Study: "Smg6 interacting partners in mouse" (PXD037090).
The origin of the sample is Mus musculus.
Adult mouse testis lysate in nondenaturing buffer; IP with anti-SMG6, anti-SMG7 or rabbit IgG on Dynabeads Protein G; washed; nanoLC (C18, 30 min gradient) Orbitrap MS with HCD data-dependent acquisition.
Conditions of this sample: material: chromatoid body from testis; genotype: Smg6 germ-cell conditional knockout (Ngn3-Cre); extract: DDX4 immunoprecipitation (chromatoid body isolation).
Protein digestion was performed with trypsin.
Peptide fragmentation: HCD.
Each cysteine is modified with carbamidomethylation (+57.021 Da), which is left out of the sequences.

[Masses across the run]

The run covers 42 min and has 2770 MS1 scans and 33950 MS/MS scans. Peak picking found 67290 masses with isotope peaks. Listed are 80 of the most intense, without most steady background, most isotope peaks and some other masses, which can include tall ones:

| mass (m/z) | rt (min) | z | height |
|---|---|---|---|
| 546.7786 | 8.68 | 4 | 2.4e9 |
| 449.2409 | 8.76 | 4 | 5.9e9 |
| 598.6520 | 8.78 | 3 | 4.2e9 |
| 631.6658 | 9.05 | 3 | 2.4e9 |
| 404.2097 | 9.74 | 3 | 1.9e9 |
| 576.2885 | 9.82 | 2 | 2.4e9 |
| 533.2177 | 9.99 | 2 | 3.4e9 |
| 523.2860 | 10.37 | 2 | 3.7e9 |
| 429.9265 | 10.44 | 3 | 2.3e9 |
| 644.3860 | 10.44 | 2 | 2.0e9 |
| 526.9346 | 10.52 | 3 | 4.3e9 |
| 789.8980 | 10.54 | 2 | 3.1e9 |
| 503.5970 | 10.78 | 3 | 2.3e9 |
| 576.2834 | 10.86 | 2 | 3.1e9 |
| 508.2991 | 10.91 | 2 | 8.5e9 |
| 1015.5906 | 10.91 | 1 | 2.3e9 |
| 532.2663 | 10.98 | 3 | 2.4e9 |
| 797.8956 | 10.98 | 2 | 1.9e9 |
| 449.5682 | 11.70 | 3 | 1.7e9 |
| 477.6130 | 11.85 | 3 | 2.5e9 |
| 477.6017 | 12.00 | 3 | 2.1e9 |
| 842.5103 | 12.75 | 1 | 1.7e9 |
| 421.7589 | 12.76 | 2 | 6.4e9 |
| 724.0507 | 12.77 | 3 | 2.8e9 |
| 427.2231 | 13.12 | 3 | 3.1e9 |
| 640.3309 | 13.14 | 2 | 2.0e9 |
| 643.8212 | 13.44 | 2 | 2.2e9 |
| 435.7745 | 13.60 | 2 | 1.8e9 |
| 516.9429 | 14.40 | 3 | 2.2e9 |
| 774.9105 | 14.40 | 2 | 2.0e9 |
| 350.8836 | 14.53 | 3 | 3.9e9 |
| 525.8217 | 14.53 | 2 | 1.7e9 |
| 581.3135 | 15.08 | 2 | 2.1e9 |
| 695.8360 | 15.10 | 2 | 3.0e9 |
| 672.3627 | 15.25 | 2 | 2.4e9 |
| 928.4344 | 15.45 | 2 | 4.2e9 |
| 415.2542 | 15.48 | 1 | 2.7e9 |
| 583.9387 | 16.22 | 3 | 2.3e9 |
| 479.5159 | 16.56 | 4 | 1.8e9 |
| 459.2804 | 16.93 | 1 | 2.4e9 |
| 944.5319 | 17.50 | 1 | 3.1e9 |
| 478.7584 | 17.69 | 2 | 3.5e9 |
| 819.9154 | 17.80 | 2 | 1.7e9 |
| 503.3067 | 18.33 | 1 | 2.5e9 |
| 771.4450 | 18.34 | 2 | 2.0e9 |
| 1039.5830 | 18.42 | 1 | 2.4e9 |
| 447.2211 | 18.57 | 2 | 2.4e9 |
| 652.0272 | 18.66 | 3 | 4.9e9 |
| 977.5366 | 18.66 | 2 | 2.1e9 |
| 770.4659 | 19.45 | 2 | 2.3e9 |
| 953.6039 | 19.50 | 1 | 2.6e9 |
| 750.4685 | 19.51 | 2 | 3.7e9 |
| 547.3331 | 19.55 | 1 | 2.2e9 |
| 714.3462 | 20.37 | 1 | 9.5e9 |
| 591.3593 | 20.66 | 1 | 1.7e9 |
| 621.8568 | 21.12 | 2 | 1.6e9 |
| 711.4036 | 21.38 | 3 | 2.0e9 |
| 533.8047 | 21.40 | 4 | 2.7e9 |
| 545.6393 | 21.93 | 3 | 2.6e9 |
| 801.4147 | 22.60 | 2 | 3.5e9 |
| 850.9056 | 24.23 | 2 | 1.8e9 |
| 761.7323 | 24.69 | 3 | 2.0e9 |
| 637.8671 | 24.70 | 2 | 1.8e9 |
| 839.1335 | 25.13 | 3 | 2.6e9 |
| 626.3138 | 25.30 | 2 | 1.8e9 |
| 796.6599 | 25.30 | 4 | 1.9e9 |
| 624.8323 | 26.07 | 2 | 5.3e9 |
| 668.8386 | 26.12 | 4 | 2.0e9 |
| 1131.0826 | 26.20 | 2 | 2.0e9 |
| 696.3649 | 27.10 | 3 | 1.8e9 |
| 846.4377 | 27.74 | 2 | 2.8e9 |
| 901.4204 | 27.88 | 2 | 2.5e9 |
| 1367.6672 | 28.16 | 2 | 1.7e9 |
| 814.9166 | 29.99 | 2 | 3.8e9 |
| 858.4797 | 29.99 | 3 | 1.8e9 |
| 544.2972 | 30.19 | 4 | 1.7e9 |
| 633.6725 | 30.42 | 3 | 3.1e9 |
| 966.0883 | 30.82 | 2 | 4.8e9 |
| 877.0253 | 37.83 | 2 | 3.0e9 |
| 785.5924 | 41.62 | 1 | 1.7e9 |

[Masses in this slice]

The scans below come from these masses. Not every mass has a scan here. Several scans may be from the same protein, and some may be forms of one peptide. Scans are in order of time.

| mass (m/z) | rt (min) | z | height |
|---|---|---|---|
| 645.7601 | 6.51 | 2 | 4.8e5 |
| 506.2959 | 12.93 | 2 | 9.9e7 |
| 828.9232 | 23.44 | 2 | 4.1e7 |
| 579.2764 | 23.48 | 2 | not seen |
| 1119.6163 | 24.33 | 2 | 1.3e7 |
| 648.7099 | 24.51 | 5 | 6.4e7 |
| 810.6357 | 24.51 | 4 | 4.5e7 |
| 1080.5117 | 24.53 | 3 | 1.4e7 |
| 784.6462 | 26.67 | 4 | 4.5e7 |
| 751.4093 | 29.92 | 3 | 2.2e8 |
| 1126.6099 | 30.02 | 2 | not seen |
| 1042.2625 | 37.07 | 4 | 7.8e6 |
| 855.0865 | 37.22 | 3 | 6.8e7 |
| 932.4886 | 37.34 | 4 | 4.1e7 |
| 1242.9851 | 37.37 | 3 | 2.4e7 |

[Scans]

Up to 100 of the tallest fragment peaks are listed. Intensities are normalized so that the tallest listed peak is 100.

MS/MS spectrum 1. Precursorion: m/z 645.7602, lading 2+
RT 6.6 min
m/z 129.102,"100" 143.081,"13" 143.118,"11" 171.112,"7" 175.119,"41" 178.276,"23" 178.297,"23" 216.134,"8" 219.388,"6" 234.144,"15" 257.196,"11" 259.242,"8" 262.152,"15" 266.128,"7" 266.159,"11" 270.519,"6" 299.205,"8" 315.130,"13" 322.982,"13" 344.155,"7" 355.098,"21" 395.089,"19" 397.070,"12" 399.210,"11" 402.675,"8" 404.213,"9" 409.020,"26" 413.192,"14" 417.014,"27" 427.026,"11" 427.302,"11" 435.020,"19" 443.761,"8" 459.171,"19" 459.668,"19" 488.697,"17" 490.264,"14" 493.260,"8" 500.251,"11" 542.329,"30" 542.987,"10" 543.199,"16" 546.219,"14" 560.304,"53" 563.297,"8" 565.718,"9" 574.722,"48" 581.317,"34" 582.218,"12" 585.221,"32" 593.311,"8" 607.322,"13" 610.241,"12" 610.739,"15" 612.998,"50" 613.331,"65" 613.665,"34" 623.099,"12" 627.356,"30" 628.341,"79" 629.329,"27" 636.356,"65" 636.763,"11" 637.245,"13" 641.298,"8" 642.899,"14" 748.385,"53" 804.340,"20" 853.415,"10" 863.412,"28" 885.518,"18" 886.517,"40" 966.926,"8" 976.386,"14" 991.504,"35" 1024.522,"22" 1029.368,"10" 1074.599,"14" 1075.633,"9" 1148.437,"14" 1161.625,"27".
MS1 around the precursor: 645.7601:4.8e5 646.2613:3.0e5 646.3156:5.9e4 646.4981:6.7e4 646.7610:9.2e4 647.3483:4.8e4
Proposed peptide: AAGDGDCGSTHSR
Conf.: high
Source protein: Triokinase/FMN cyclase (Tkfc, Q8VC30)
Marked peaks: [(143.081, "b2"), (175.119, "y1"), (262.152, "y2"), (315.130, "b4"), (399.210, "y3"), (402.675, "y7^2+"), (488.697, "y9^2+"), (500.251, "y4"), (565.718, "y11-H2O^2+"), (574.722, "y11^2+"), (610.241, "y12^2+"), (610.739, "y12^2+ isotope"), (637.245, "prec-NH3^2+"), (804.340, "y7"), (976.386, "y9"), (1029.368, "b11"), (1148.437, "y11")]

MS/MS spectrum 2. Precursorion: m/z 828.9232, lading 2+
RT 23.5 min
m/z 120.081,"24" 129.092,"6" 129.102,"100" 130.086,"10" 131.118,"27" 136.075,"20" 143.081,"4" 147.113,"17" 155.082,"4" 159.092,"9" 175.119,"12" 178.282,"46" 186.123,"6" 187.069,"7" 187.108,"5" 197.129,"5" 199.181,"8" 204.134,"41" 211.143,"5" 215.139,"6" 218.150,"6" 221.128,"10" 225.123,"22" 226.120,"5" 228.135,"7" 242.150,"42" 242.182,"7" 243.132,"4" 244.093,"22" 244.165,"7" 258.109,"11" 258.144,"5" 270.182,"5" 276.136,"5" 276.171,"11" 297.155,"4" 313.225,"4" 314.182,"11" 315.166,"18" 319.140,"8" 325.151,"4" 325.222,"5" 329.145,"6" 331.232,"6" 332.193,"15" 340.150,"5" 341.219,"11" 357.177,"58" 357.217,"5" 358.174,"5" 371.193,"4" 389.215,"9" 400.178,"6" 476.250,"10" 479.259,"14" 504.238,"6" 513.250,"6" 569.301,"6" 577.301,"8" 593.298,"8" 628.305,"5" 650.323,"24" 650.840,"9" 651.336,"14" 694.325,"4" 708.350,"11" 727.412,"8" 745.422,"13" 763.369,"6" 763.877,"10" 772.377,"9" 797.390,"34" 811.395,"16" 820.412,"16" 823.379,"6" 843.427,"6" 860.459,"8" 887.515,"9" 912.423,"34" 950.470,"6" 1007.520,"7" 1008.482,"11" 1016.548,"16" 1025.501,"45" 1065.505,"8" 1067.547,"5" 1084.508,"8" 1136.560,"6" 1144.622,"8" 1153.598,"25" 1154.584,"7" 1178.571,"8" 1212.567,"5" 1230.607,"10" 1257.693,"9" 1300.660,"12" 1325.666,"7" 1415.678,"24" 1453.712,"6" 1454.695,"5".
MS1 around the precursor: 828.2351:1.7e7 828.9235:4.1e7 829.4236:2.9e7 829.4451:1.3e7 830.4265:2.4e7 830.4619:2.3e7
Proposed peptide: LQDFKLDFGNFQGK
Conf.: high
Source protein: Gamma-glutamylcyclotransferase (Ggct, Q9D7X8)
Marked peaks: [(120.081, "immonium F"), (129.102, "y1-H2O"), (130.086, "y1-NH3"), (147.113, "y1"), (186.123, "y2-H2O"), (187.108, "y2-NH3"), (204.134, "y2"), (225.123, "b2-NH3"), (242.150, "b2"), (244.093, "QD internal"), (276.136, "FQ internal"), (276.171, "FK internal"), (314.182, "y3-H2O"), (315.166, "y3-NH3"), (319.140, "FGN internal"), (332.193, "y3"), (340.150, "b3-NH3"), (357.177, "b3"), (476.250, "a4"), (479.259, "y4"), (504.238, "b4"), (513.250, "y9^2+"), (577.301, "y10^2+"), (593.298, "y5"), (650.323, "y6"), (650.840, "y11^2+"), (651.336, "y11^2+ isotope"), (708.350, "y12^2+"), (727.412, "b6-H2O"), (745.422, "b6"), (763.369, "y13-H2O^2+"), (763.877, "y13-NH3^2+"), (772.377, "y13^2+"), (797.390, "y7"), (820.412, "prec-NH3^2+"), (843.427, "b7-NH3"), (860.459, "b7"), (912.423, "y8"), (1007.520, "b8"), (1008.482, "y9-NH3"), (1025.501, "y9"), (1136.560, "y10-NH3"), (1153.598, "y10"), (1178.571, "b10"), (1300.660, "y11"), (1325.666, "b11"), (1415.678, "y12"), (1453.712, "b12")]

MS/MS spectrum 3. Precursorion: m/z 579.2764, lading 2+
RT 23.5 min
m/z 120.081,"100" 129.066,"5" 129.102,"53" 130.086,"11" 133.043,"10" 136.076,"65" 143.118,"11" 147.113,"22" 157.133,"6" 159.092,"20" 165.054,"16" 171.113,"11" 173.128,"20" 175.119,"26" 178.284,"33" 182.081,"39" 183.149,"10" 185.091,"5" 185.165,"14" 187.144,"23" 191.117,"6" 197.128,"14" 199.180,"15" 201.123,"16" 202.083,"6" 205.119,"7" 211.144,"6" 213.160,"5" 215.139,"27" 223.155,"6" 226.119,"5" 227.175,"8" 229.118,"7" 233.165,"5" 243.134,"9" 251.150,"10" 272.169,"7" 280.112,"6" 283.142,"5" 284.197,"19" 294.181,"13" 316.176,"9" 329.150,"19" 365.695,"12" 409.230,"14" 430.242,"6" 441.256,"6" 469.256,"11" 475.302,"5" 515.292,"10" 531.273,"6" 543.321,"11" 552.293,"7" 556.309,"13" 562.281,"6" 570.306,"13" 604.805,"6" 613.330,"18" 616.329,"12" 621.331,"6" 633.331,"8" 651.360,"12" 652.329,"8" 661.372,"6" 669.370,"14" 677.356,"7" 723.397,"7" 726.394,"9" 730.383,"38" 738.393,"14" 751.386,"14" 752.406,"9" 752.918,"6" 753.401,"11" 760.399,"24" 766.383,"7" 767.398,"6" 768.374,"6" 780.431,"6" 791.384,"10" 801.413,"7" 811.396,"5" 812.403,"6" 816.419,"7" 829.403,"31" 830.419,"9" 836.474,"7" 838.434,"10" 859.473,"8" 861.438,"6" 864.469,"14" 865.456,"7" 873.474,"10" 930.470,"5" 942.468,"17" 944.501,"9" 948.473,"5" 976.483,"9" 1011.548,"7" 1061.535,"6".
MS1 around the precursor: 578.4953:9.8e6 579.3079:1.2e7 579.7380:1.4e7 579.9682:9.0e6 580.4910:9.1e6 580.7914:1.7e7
Proposed peptide: AFLHTVCFY
Conf.: high
Source protein: RNA polymerase II subunit A C-terminal domain phosphatase SSU72 (Ssu72, Q9CY97)
Marked peaks: [(120.081, "immonium F"), (133.043, "immonium C(cam)"), (136.076, "immonium Y"), (182.081, "y1"), (191.117, "a2"), (329.150, "y2"), (469.256, "b4"), (552.293, "b5-H2O"), (570.306, "b5"), (651.360, "b6-H2O"), (669.370, "b6"), (801.413, "a7"), (811.396, "b7-H2O"), (829.403, "b7"), (948.473, "a8"), (976.483, "b8")]

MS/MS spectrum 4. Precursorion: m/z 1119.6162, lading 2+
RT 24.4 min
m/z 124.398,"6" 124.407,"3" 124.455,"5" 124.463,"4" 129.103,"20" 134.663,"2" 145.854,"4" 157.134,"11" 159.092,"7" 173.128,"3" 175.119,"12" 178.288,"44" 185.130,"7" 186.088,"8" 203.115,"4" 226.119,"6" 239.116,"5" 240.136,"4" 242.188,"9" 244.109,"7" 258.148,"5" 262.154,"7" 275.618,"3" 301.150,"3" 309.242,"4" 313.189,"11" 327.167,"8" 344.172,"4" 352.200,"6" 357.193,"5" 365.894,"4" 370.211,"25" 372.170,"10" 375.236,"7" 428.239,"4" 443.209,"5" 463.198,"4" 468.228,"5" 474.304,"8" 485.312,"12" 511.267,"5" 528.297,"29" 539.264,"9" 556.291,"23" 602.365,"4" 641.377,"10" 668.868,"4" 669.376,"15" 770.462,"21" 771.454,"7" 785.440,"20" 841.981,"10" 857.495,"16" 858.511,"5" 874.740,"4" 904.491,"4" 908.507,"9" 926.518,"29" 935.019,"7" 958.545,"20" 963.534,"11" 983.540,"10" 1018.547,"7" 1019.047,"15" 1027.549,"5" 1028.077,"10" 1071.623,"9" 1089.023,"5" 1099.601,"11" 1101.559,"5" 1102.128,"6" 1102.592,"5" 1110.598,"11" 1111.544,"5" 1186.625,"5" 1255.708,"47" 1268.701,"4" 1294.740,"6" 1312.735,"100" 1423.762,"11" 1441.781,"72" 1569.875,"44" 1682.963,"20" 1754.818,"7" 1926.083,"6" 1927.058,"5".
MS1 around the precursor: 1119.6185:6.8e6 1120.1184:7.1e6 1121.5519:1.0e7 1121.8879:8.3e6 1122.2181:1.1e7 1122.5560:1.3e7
Proposed peptide: AIQGWLKEGPSLTSPAQVLSR
Conf.: high
Source protein: Triokinase/FMN cyclase (Tkfc, Q8VC30)
Marked peaks: [(157.134, "a2"), (159.092, "immonium W"), (175.119, "y1"), (185.130, "b2"), (186.088, "QG internal"), (240.136, "KE-H2O internal"), (242.188, "LK internal"), (244.109, "GW internal"), (258.148, "KE internal"), (262.154, "y2"), (313.189, "b3"), (352.200, "b4-H2O"), (357.193, "GWL internal"), (370.211, "b4"), (372.170, "QGW internal"), (375.236, "y3"), (474.304, "y4"), (528.297, "a5"), (539.264, "b5-NH3"), (556.291, "b5"), (602.365, "y5"), (641.377, "a6"), (669.376, "b6"), (770.462, "y7"), (785.440, "y15^2+"), (841.981, "y16^2+"), (857.495, "y8"), (908.507, "b8-H2O"), (926.518, "b8"), (935.019, "y17^2+"), (958.545, "y9"), (963.534, "y18^2+"), (983.540, "b9"), (1018.547, "y19-H2O^2+"), (1019.047, "y19-NH3^2+"), (1027.549, "y19^2+"), (1071.623, "y10"), (1255.708, "y12"), (1294.740, "y13-H2O"), (1312.735, "y13"), (1423.762, "y14-H2O"), (1441.781, "y14"), (1569.875, "y15"), (1682.963, "y16"), (1926.083, "y18")]

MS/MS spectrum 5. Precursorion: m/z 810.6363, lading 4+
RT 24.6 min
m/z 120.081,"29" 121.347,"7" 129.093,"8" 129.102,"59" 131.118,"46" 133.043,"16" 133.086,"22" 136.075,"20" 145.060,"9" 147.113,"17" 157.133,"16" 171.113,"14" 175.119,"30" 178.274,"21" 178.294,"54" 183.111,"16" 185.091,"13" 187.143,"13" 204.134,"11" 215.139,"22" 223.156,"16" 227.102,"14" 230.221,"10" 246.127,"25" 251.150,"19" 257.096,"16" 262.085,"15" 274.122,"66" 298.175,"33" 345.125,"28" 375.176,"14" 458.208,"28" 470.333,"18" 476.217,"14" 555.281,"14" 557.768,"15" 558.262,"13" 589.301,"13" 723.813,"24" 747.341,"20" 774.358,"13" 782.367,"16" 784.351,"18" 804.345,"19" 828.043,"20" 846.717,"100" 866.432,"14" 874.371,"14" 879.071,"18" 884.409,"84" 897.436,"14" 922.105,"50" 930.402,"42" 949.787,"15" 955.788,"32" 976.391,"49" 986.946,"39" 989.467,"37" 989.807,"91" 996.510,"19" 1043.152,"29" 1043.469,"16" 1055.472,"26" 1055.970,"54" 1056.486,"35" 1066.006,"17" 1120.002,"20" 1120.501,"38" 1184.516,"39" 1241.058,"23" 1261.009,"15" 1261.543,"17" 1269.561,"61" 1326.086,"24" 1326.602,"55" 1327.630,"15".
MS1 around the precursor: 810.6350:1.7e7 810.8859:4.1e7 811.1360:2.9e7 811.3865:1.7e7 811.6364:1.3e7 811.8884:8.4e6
Relative to scan 1, this peptide measures about 1949.01 Da heavier. The peaks in common include that scan's y1, y7 and y9.
Proposed peptide: ICTTLIGLEEHLNALDRAAGDGDCGSTHSR
Conf.: high
Source protein: Triokinase/FMN cyclase (Tkfc, Q8VC30)
Marked peaks: [(133.043, "immonium C(cam)"), (145.060, "GS internal"), (171.113, "IG internal"), (175.119, "y1"), (187.143, "TL-CO internal"), (215.139, "TL internal"), (223.156, "HL-CO internal"), (246.127, "a2"), (251.150, "HL internal"), (262.085, "CT internal"), (274.122, "b2"), (375.176, "b3"), (458.208, "b4-H2O"), (476.217, "b4"), (589.301, "b5"), (723.813, "y14^2+"), (782.367, "y29^4+"), (804.345, "y7"), (846.717, "y24^3+"), (884.409, "y25^3+"), (922.105, "y26^3+"), (930.402, "y18^2+"), (955.788, "y27^3+"), (976.391, "y9"), (986.946, "y19^2+"), (989.467, "y28^3+"), (989.807, "y28^3+ isotope"), (1055.472, "y20^2+"), (1055.970, "y20^2+ isotope"), (1120.002, "y21^2+"), (1120.501, "y21^2+ isotope"), (1184.516, "y22^2+"), (1241.058, "y23^2+"), (1269.561, "y24^2+")]

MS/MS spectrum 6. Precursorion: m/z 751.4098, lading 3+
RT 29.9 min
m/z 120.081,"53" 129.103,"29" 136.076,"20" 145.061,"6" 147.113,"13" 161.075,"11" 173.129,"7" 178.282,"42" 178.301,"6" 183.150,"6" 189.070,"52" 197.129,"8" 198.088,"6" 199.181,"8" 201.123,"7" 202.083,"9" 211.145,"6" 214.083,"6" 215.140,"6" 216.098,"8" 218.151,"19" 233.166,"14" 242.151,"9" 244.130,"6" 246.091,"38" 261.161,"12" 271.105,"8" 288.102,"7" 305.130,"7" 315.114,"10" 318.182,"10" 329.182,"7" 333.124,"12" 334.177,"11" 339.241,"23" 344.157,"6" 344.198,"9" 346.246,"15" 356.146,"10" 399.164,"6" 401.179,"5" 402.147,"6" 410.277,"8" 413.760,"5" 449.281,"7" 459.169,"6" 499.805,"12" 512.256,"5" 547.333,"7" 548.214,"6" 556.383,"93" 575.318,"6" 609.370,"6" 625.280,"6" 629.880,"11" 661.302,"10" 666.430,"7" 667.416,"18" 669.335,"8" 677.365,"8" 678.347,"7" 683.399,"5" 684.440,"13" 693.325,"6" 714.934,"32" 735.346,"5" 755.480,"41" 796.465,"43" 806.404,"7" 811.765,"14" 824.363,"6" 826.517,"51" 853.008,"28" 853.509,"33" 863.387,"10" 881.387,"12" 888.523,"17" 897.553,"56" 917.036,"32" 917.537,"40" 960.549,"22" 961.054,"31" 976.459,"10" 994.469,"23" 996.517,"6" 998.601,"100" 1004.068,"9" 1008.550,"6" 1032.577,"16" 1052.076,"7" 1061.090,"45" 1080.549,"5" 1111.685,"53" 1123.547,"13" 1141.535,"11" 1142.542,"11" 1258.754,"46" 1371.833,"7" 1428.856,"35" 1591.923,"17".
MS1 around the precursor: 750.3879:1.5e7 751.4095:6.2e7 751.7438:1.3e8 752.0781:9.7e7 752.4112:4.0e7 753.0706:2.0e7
Proposed peptide: MGGSSGALYGLFLTAAAQPLKAK
Conf.: high
Source protein: Triokinase/FMN cyclase (Tkfc, Q8VC30)
Marked peaks: [(120.081, "immonium F"), (129.103, "y1-H2O"), (136.076, "immonium Y"), (145.061, "GS internal"), (147.113, "y1"), (161.075, "a2"), (183.150, "PL-CO internal"), (189.070, "b2"), (197.129, "LT-H2O internal"), (198.088, "SGA-H2O internal"), (201.123, "y2-NH3"), (202.083, "GGS internal"), (211.145, "PL internal"), (215.140, "LT internal"), (216.098, "SGA internal"), (218.151, "y2"), (233.166, "LF-CO internal"), (242.151, "GAL internal"), (244.130, "TAA internal"), (246.091, "b3"), (261.161, "LF internal"), (305.130, "a4"), (315.114, "b4-H2O"), (318.182, "GLF internal"), (329.182, "SGAL internal"), (333.124, "b4"), (334.177, "LYG internal"), (339.241, "PLK internal"), (346.246, "y3"), (402.147, "b5-H2O"), (410.277, "PLKA internal"), (413.760, "y8^2+"), (449.281, "y9^2+"), (459.169, "b6-H2O"), (499.805, "y10^2+"), (548.214, "b7"), (556.383, "y5"), (629.880, "y12^2+"), (661.302, "b8"), (667.416, "y6-NH3"), (684.440, "y6"), (714.934, "y14^2+"), (755.480, "y7"), (796.465, "y15^2+"), (824.363, "b9"), (826.517, "y8"), (853.008, "y16^2+"), (853.509, "y16^2+ isotope"), (881.387, "b10"), (888.523, "y17^2+"), (897.553, "y9"), (917.036, "y18^2+"), (917.537, "y18^2+ isotope"), (960.549, "y19^2+"), (961.054, "y19^2+ isotope"), (976.459, "b11-H2O"), (994.469, "b11"), (998.601, "y10"), (1004.068, "y20^2+"), (1032.577, "y21^2+"), (1052.076, "y22-H2O^2+"), (1061.090, "y22^2+"), (1111.685, "y11"), (1141.535, "b12"), (1142.542, "b12 isotope"), (1258.754, "y12"), (1371.833, "y13"), (1428.856, "y14"), (1591.923, "y15")]

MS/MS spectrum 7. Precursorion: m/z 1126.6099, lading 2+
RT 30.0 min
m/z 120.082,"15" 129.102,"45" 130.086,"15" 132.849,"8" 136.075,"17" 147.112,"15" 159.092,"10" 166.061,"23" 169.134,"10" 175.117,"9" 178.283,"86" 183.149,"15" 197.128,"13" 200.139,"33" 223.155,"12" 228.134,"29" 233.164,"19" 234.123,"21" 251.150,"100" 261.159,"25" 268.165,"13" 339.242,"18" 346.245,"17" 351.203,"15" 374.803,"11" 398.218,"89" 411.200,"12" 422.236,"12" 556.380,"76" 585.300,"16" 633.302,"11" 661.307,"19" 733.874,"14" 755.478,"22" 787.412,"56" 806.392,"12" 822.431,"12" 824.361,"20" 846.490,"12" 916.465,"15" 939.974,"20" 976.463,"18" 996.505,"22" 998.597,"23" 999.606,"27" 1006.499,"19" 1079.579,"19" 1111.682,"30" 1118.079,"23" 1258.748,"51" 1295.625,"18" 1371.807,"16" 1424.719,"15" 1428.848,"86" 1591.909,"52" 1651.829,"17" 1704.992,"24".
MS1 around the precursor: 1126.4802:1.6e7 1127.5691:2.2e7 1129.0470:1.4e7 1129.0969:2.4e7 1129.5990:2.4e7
Same neutral mass as scan 6, at another charge and at about the same time. Recurring here: that scan's y3, y5, y7, y10, y11, y12, y14 and y15.
Proposed peptide: MGGSSGALYGLFLTAAAQPLKAK
Conf.: fairly high
Source protein: Triokinase/FMN cyclase (Tkfc, Q8VC30)
Marked peaks: [(120.082, "immonium F"), (129.102, "y1-H2O"), (130.086, "y1-NH3"), (136.075, "immonium Y"), (147.112, "y1"), (200.139, "y2-H2O"), (346.245, "y3"), (556.380, "y5"), (633.302, "a8"), (661.307, "b8"), (755.478, "y7"), (824.361, "b9"), (976.463, "b11-H2O"), (998.597, "y10"), (999.606, "y10 isotope"), (1111.682, "y11"), (1118.079, "prec-NH3^2+"), (1258.748, "y12"), (1428.848, "y14"), (1591.909, "y15"), (1704.992, "y16")]

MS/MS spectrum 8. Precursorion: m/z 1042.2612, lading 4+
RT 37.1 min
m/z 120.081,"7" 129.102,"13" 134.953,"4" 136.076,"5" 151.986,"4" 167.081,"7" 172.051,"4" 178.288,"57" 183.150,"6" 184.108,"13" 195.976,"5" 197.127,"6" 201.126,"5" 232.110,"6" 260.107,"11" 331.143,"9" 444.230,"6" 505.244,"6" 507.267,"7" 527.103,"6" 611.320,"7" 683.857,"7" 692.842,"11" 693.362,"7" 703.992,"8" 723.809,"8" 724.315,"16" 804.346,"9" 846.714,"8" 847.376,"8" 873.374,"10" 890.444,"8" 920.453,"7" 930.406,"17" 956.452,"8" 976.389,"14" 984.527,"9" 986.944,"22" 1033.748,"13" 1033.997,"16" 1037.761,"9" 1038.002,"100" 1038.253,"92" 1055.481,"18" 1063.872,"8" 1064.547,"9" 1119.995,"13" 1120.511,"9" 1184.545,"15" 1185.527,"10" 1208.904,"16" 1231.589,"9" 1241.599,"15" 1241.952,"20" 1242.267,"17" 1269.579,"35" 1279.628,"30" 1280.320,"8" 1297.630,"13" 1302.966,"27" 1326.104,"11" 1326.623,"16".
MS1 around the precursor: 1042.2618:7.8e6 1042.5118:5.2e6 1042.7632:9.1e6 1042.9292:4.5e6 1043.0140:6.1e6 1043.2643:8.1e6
Relative to scan 5, the neutral mass is about 926.50 Da heavier. Recurring here: scan 5's y9, y14^2+, y18^2+, y19^2+, y20^2+, y21^2+, y24^2+ and y24^3+.
Proposed peptide: QMALVLDRICTTLIGLEEHLNALDRAAGDGDCGSTHSR
Conf.: fairly high
Source protein: Triokinase/FMN cyclase (Tkfc, Q8VC30)
Marked peaks: [(232.110, "a2"), (260.107, "b2"), (331.143, "b3"), (444.230, "b4"), (693.362, "b12-NH3^2+"), (703.992, "y20^3+"), (723.809, "y14^2+"), (804.346, "y7"), (846.714, "y24^3+"), (873.374, "y17^2+"), (930.406, "y18^2+"), (976.389, "y9"), (986.944, "y19^2+"), (1037.761, "prec-H2O^4+"), (1038.002, "prec-NH3^4+"), (1038.253, "prec-NH3^4+ isotope"), (1055.481, "y20^2+"), (1119.995, "y21^2+"), (1241.599, "y34^3+"), (1269.579, "y24^2+"), (1302.966, "y36^3+"), (1326.104, "y25^2+")]

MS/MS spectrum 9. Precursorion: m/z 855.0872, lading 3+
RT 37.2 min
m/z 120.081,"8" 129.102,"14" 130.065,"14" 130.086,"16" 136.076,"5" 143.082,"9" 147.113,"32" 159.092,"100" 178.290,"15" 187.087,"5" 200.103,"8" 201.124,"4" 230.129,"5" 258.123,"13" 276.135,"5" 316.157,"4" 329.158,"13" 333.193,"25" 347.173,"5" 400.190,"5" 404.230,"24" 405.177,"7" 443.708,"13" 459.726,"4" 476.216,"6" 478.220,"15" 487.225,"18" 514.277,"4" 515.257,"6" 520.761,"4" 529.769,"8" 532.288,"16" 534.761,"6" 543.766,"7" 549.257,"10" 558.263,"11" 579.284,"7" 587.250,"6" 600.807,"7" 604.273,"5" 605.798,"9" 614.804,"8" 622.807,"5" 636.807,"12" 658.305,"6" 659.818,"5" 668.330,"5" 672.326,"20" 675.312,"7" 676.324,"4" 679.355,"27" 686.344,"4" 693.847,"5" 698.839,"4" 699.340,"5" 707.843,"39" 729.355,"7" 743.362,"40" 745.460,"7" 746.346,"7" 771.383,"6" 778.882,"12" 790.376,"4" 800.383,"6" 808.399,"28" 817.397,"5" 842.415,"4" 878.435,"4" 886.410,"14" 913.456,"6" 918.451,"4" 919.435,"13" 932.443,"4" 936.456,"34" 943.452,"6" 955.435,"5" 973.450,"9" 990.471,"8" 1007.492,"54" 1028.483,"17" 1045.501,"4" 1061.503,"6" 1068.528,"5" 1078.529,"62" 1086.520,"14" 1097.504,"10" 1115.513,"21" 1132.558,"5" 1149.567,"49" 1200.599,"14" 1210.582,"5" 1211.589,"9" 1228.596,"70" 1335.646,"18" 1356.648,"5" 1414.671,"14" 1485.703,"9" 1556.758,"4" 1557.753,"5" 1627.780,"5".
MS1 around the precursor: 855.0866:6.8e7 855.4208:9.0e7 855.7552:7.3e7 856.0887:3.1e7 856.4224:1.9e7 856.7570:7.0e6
Proposed peptide: AAPGDRTMLDSLWAAAQEFQAWK
Conf.: high
Source protein: Triokinase/FMN cyclase (Tkfc, Q8VC30)
Marked peaks: [(120.081, "immonium F"), (129.102, "y1-H2O"), (130.086, "y1-NH3"), (143.082, "b2"), (147.113, "y1"), (159.092, "immonium W"), (200.103, "AQ internal"), (201.124, "SL internal"), (230.129, "WA-CO internal"), (258.123, "WA internal"), (276.135, "b6-NH3^2+"), (329.158, "GDR internal"), (333.193, "y2"), (347.173, "FQA internal"), (404.230, "y3"), (405.177, "QEF internal"), (459.726, "y7-H2O^2+"), (476.216, "AQEF internal"), (514.277, "y4-H2O"), (515.257, "y4-NH3"), (532.288, "y4"), (549.257, "b11-H2O^2+"), (558.263, "b11^2+"), (605.798, "b12-H2O^2+"), (614.804, "b12^2+"), (659.818, "y11-NH3^2+"), (668.330, "y11^2+"), (679.355, "y5"), (698.839, "b13-H2O^2+"), (699.340, "b13-H2O^2+ isotope"), (707.843, "b13^2+"), (743.362, "b14^2+"), (778.882, "b15^2+"), (808.399, "y6"), (878.435, "b17^2+"), (913.456, "b9"), (918.451, "y7-H2O"), (919.435, "y7-NH3"), (936.456, "y7"), (990.471, "y8-NH3"), (1007.492, "y8"), (1028.483, "b10"), (1061.503, "y9-NH3"), (1078.529, "y9"), (1097.504, "b11-H2O"), (1115.513, "b11"), (1149.567, "y10"), (1200.599, "a12"), (1210.582, "b12-H2O"), (1228.596, "b12"), (1335.646, "y11"), (1414.671, "b13"), (1485.703, "b14"), (1556.758, "b15"), (1557.753, "b15 isotope"), (1627.780, "b16")]

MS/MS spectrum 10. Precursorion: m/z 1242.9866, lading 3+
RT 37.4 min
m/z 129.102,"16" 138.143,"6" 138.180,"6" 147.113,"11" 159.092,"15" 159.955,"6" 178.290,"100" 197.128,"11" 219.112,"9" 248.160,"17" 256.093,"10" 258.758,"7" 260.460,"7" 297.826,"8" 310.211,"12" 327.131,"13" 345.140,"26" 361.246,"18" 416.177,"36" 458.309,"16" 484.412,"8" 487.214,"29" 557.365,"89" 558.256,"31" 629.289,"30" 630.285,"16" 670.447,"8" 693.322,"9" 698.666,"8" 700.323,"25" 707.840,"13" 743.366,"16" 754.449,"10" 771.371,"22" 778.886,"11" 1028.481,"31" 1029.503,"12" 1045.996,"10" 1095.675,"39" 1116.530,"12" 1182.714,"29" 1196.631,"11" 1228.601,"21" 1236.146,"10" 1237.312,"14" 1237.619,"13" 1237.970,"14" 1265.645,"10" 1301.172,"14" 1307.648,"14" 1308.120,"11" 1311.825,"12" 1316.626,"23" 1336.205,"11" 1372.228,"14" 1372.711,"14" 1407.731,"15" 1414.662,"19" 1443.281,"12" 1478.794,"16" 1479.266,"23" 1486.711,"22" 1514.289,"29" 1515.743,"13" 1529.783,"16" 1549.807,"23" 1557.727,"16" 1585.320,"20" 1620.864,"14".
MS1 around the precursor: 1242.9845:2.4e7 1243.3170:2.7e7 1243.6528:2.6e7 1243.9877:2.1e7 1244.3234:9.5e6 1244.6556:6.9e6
Relative to scan 9, the neutral mass is about 1163.70 Da heavier. Recurring here: that scan's b10, b11^2+, b12, b13, b13^2+, b14^2+, b15^2+ and y1.
Proposed peptide: AAPGDRTMLDSLWAAAQEFQAWKSPGASLLPVLTK
Conf.: fairly high
Source protein: Triokinase/FMN cyclase (Tkfc, Q8VC30)
Marked peaks: [(129.102, "y1-H2O"), (147.113, "y1"), (159.092, "immonium W"), (248.160, "y2"), (310.211, "LPV internal"), (361.246, "y3"), (557.365, "y5"), (558.256, "b11^2+"), (670.447, "y6"), (707.840, "b13^2+"), (743.366, "b14^2+"), (778.886, "b15^2+"), (1028.481, "b10"), (1095.675, "y11"), (1182.714, "y12"), (1228.601, "b12"), (1237.312, "prec-NH3^3+"), (1307.648, "b24-H2O^2+"), (1308.120, "b24-NH3^2+"), (1316.626, "b24^2+"), (1407.731, "y26^2+"), (1414.662, "b13"), (1529.783, "y28^2+")]

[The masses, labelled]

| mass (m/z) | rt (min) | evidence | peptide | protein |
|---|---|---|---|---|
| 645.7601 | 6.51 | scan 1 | AAGDGDCGSTHSR | Tkfc |
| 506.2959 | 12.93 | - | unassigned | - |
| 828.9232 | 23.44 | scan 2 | LQDFKLDFGNFQGK | Ggct |
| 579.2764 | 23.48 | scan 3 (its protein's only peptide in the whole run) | AFLHTVCFY | Ssu72 (rests on one peptide) |
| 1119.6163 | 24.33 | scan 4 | AIQGWLKEGPSLTSPAQVLSR | Tkfc |
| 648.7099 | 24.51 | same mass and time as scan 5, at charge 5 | ICTTLIGLEEHLNALDRAAGDGDCGSTHSR | Tkfc |
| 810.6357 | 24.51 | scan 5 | ICTTLIGLEEHLNALDRAAGDGDCGSTHSR | Tkfc |
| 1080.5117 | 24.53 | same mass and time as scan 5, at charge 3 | ICTTLIGLEEHLNALDRAAGDGDCGSTHSR | Tkfc |
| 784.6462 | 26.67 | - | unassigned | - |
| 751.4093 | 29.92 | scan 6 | MGGSSGALYGLFLTAAAQPLKAK | Tkfc |
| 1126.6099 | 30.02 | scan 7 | MGGSSGALYGLFLTAAAQPLKAK | Tkfc |
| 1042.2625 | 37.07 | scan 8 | QMALVLDRICTTLIGLEEHLNALDRAAGDGDCGSTHSR | Tkfc |
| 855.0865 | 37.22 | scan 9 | AAPGDRTMLDSLWAAAQEFQAWK | Tkfc |
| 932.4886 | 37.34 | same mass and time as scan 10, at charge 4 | AAPGDRTMLDSLWAAAQEFQAWKSPGASLLPVLTK | Tkfc |
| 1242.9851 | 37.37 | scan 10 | AAPGDRTMLDSLWAAAQEFQAWKSPGASLLPVLTK | Tkfc |

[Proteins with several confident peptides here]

- Scans 1, 4, 5, 6, 7, 8, 9 and 10: 7 peptides of Triokinase/FMN cyclase (Tkfc, Q8VC30). These scans cover residues 373-410, 414-434, 443-465 and 488-522 of its 578 residues.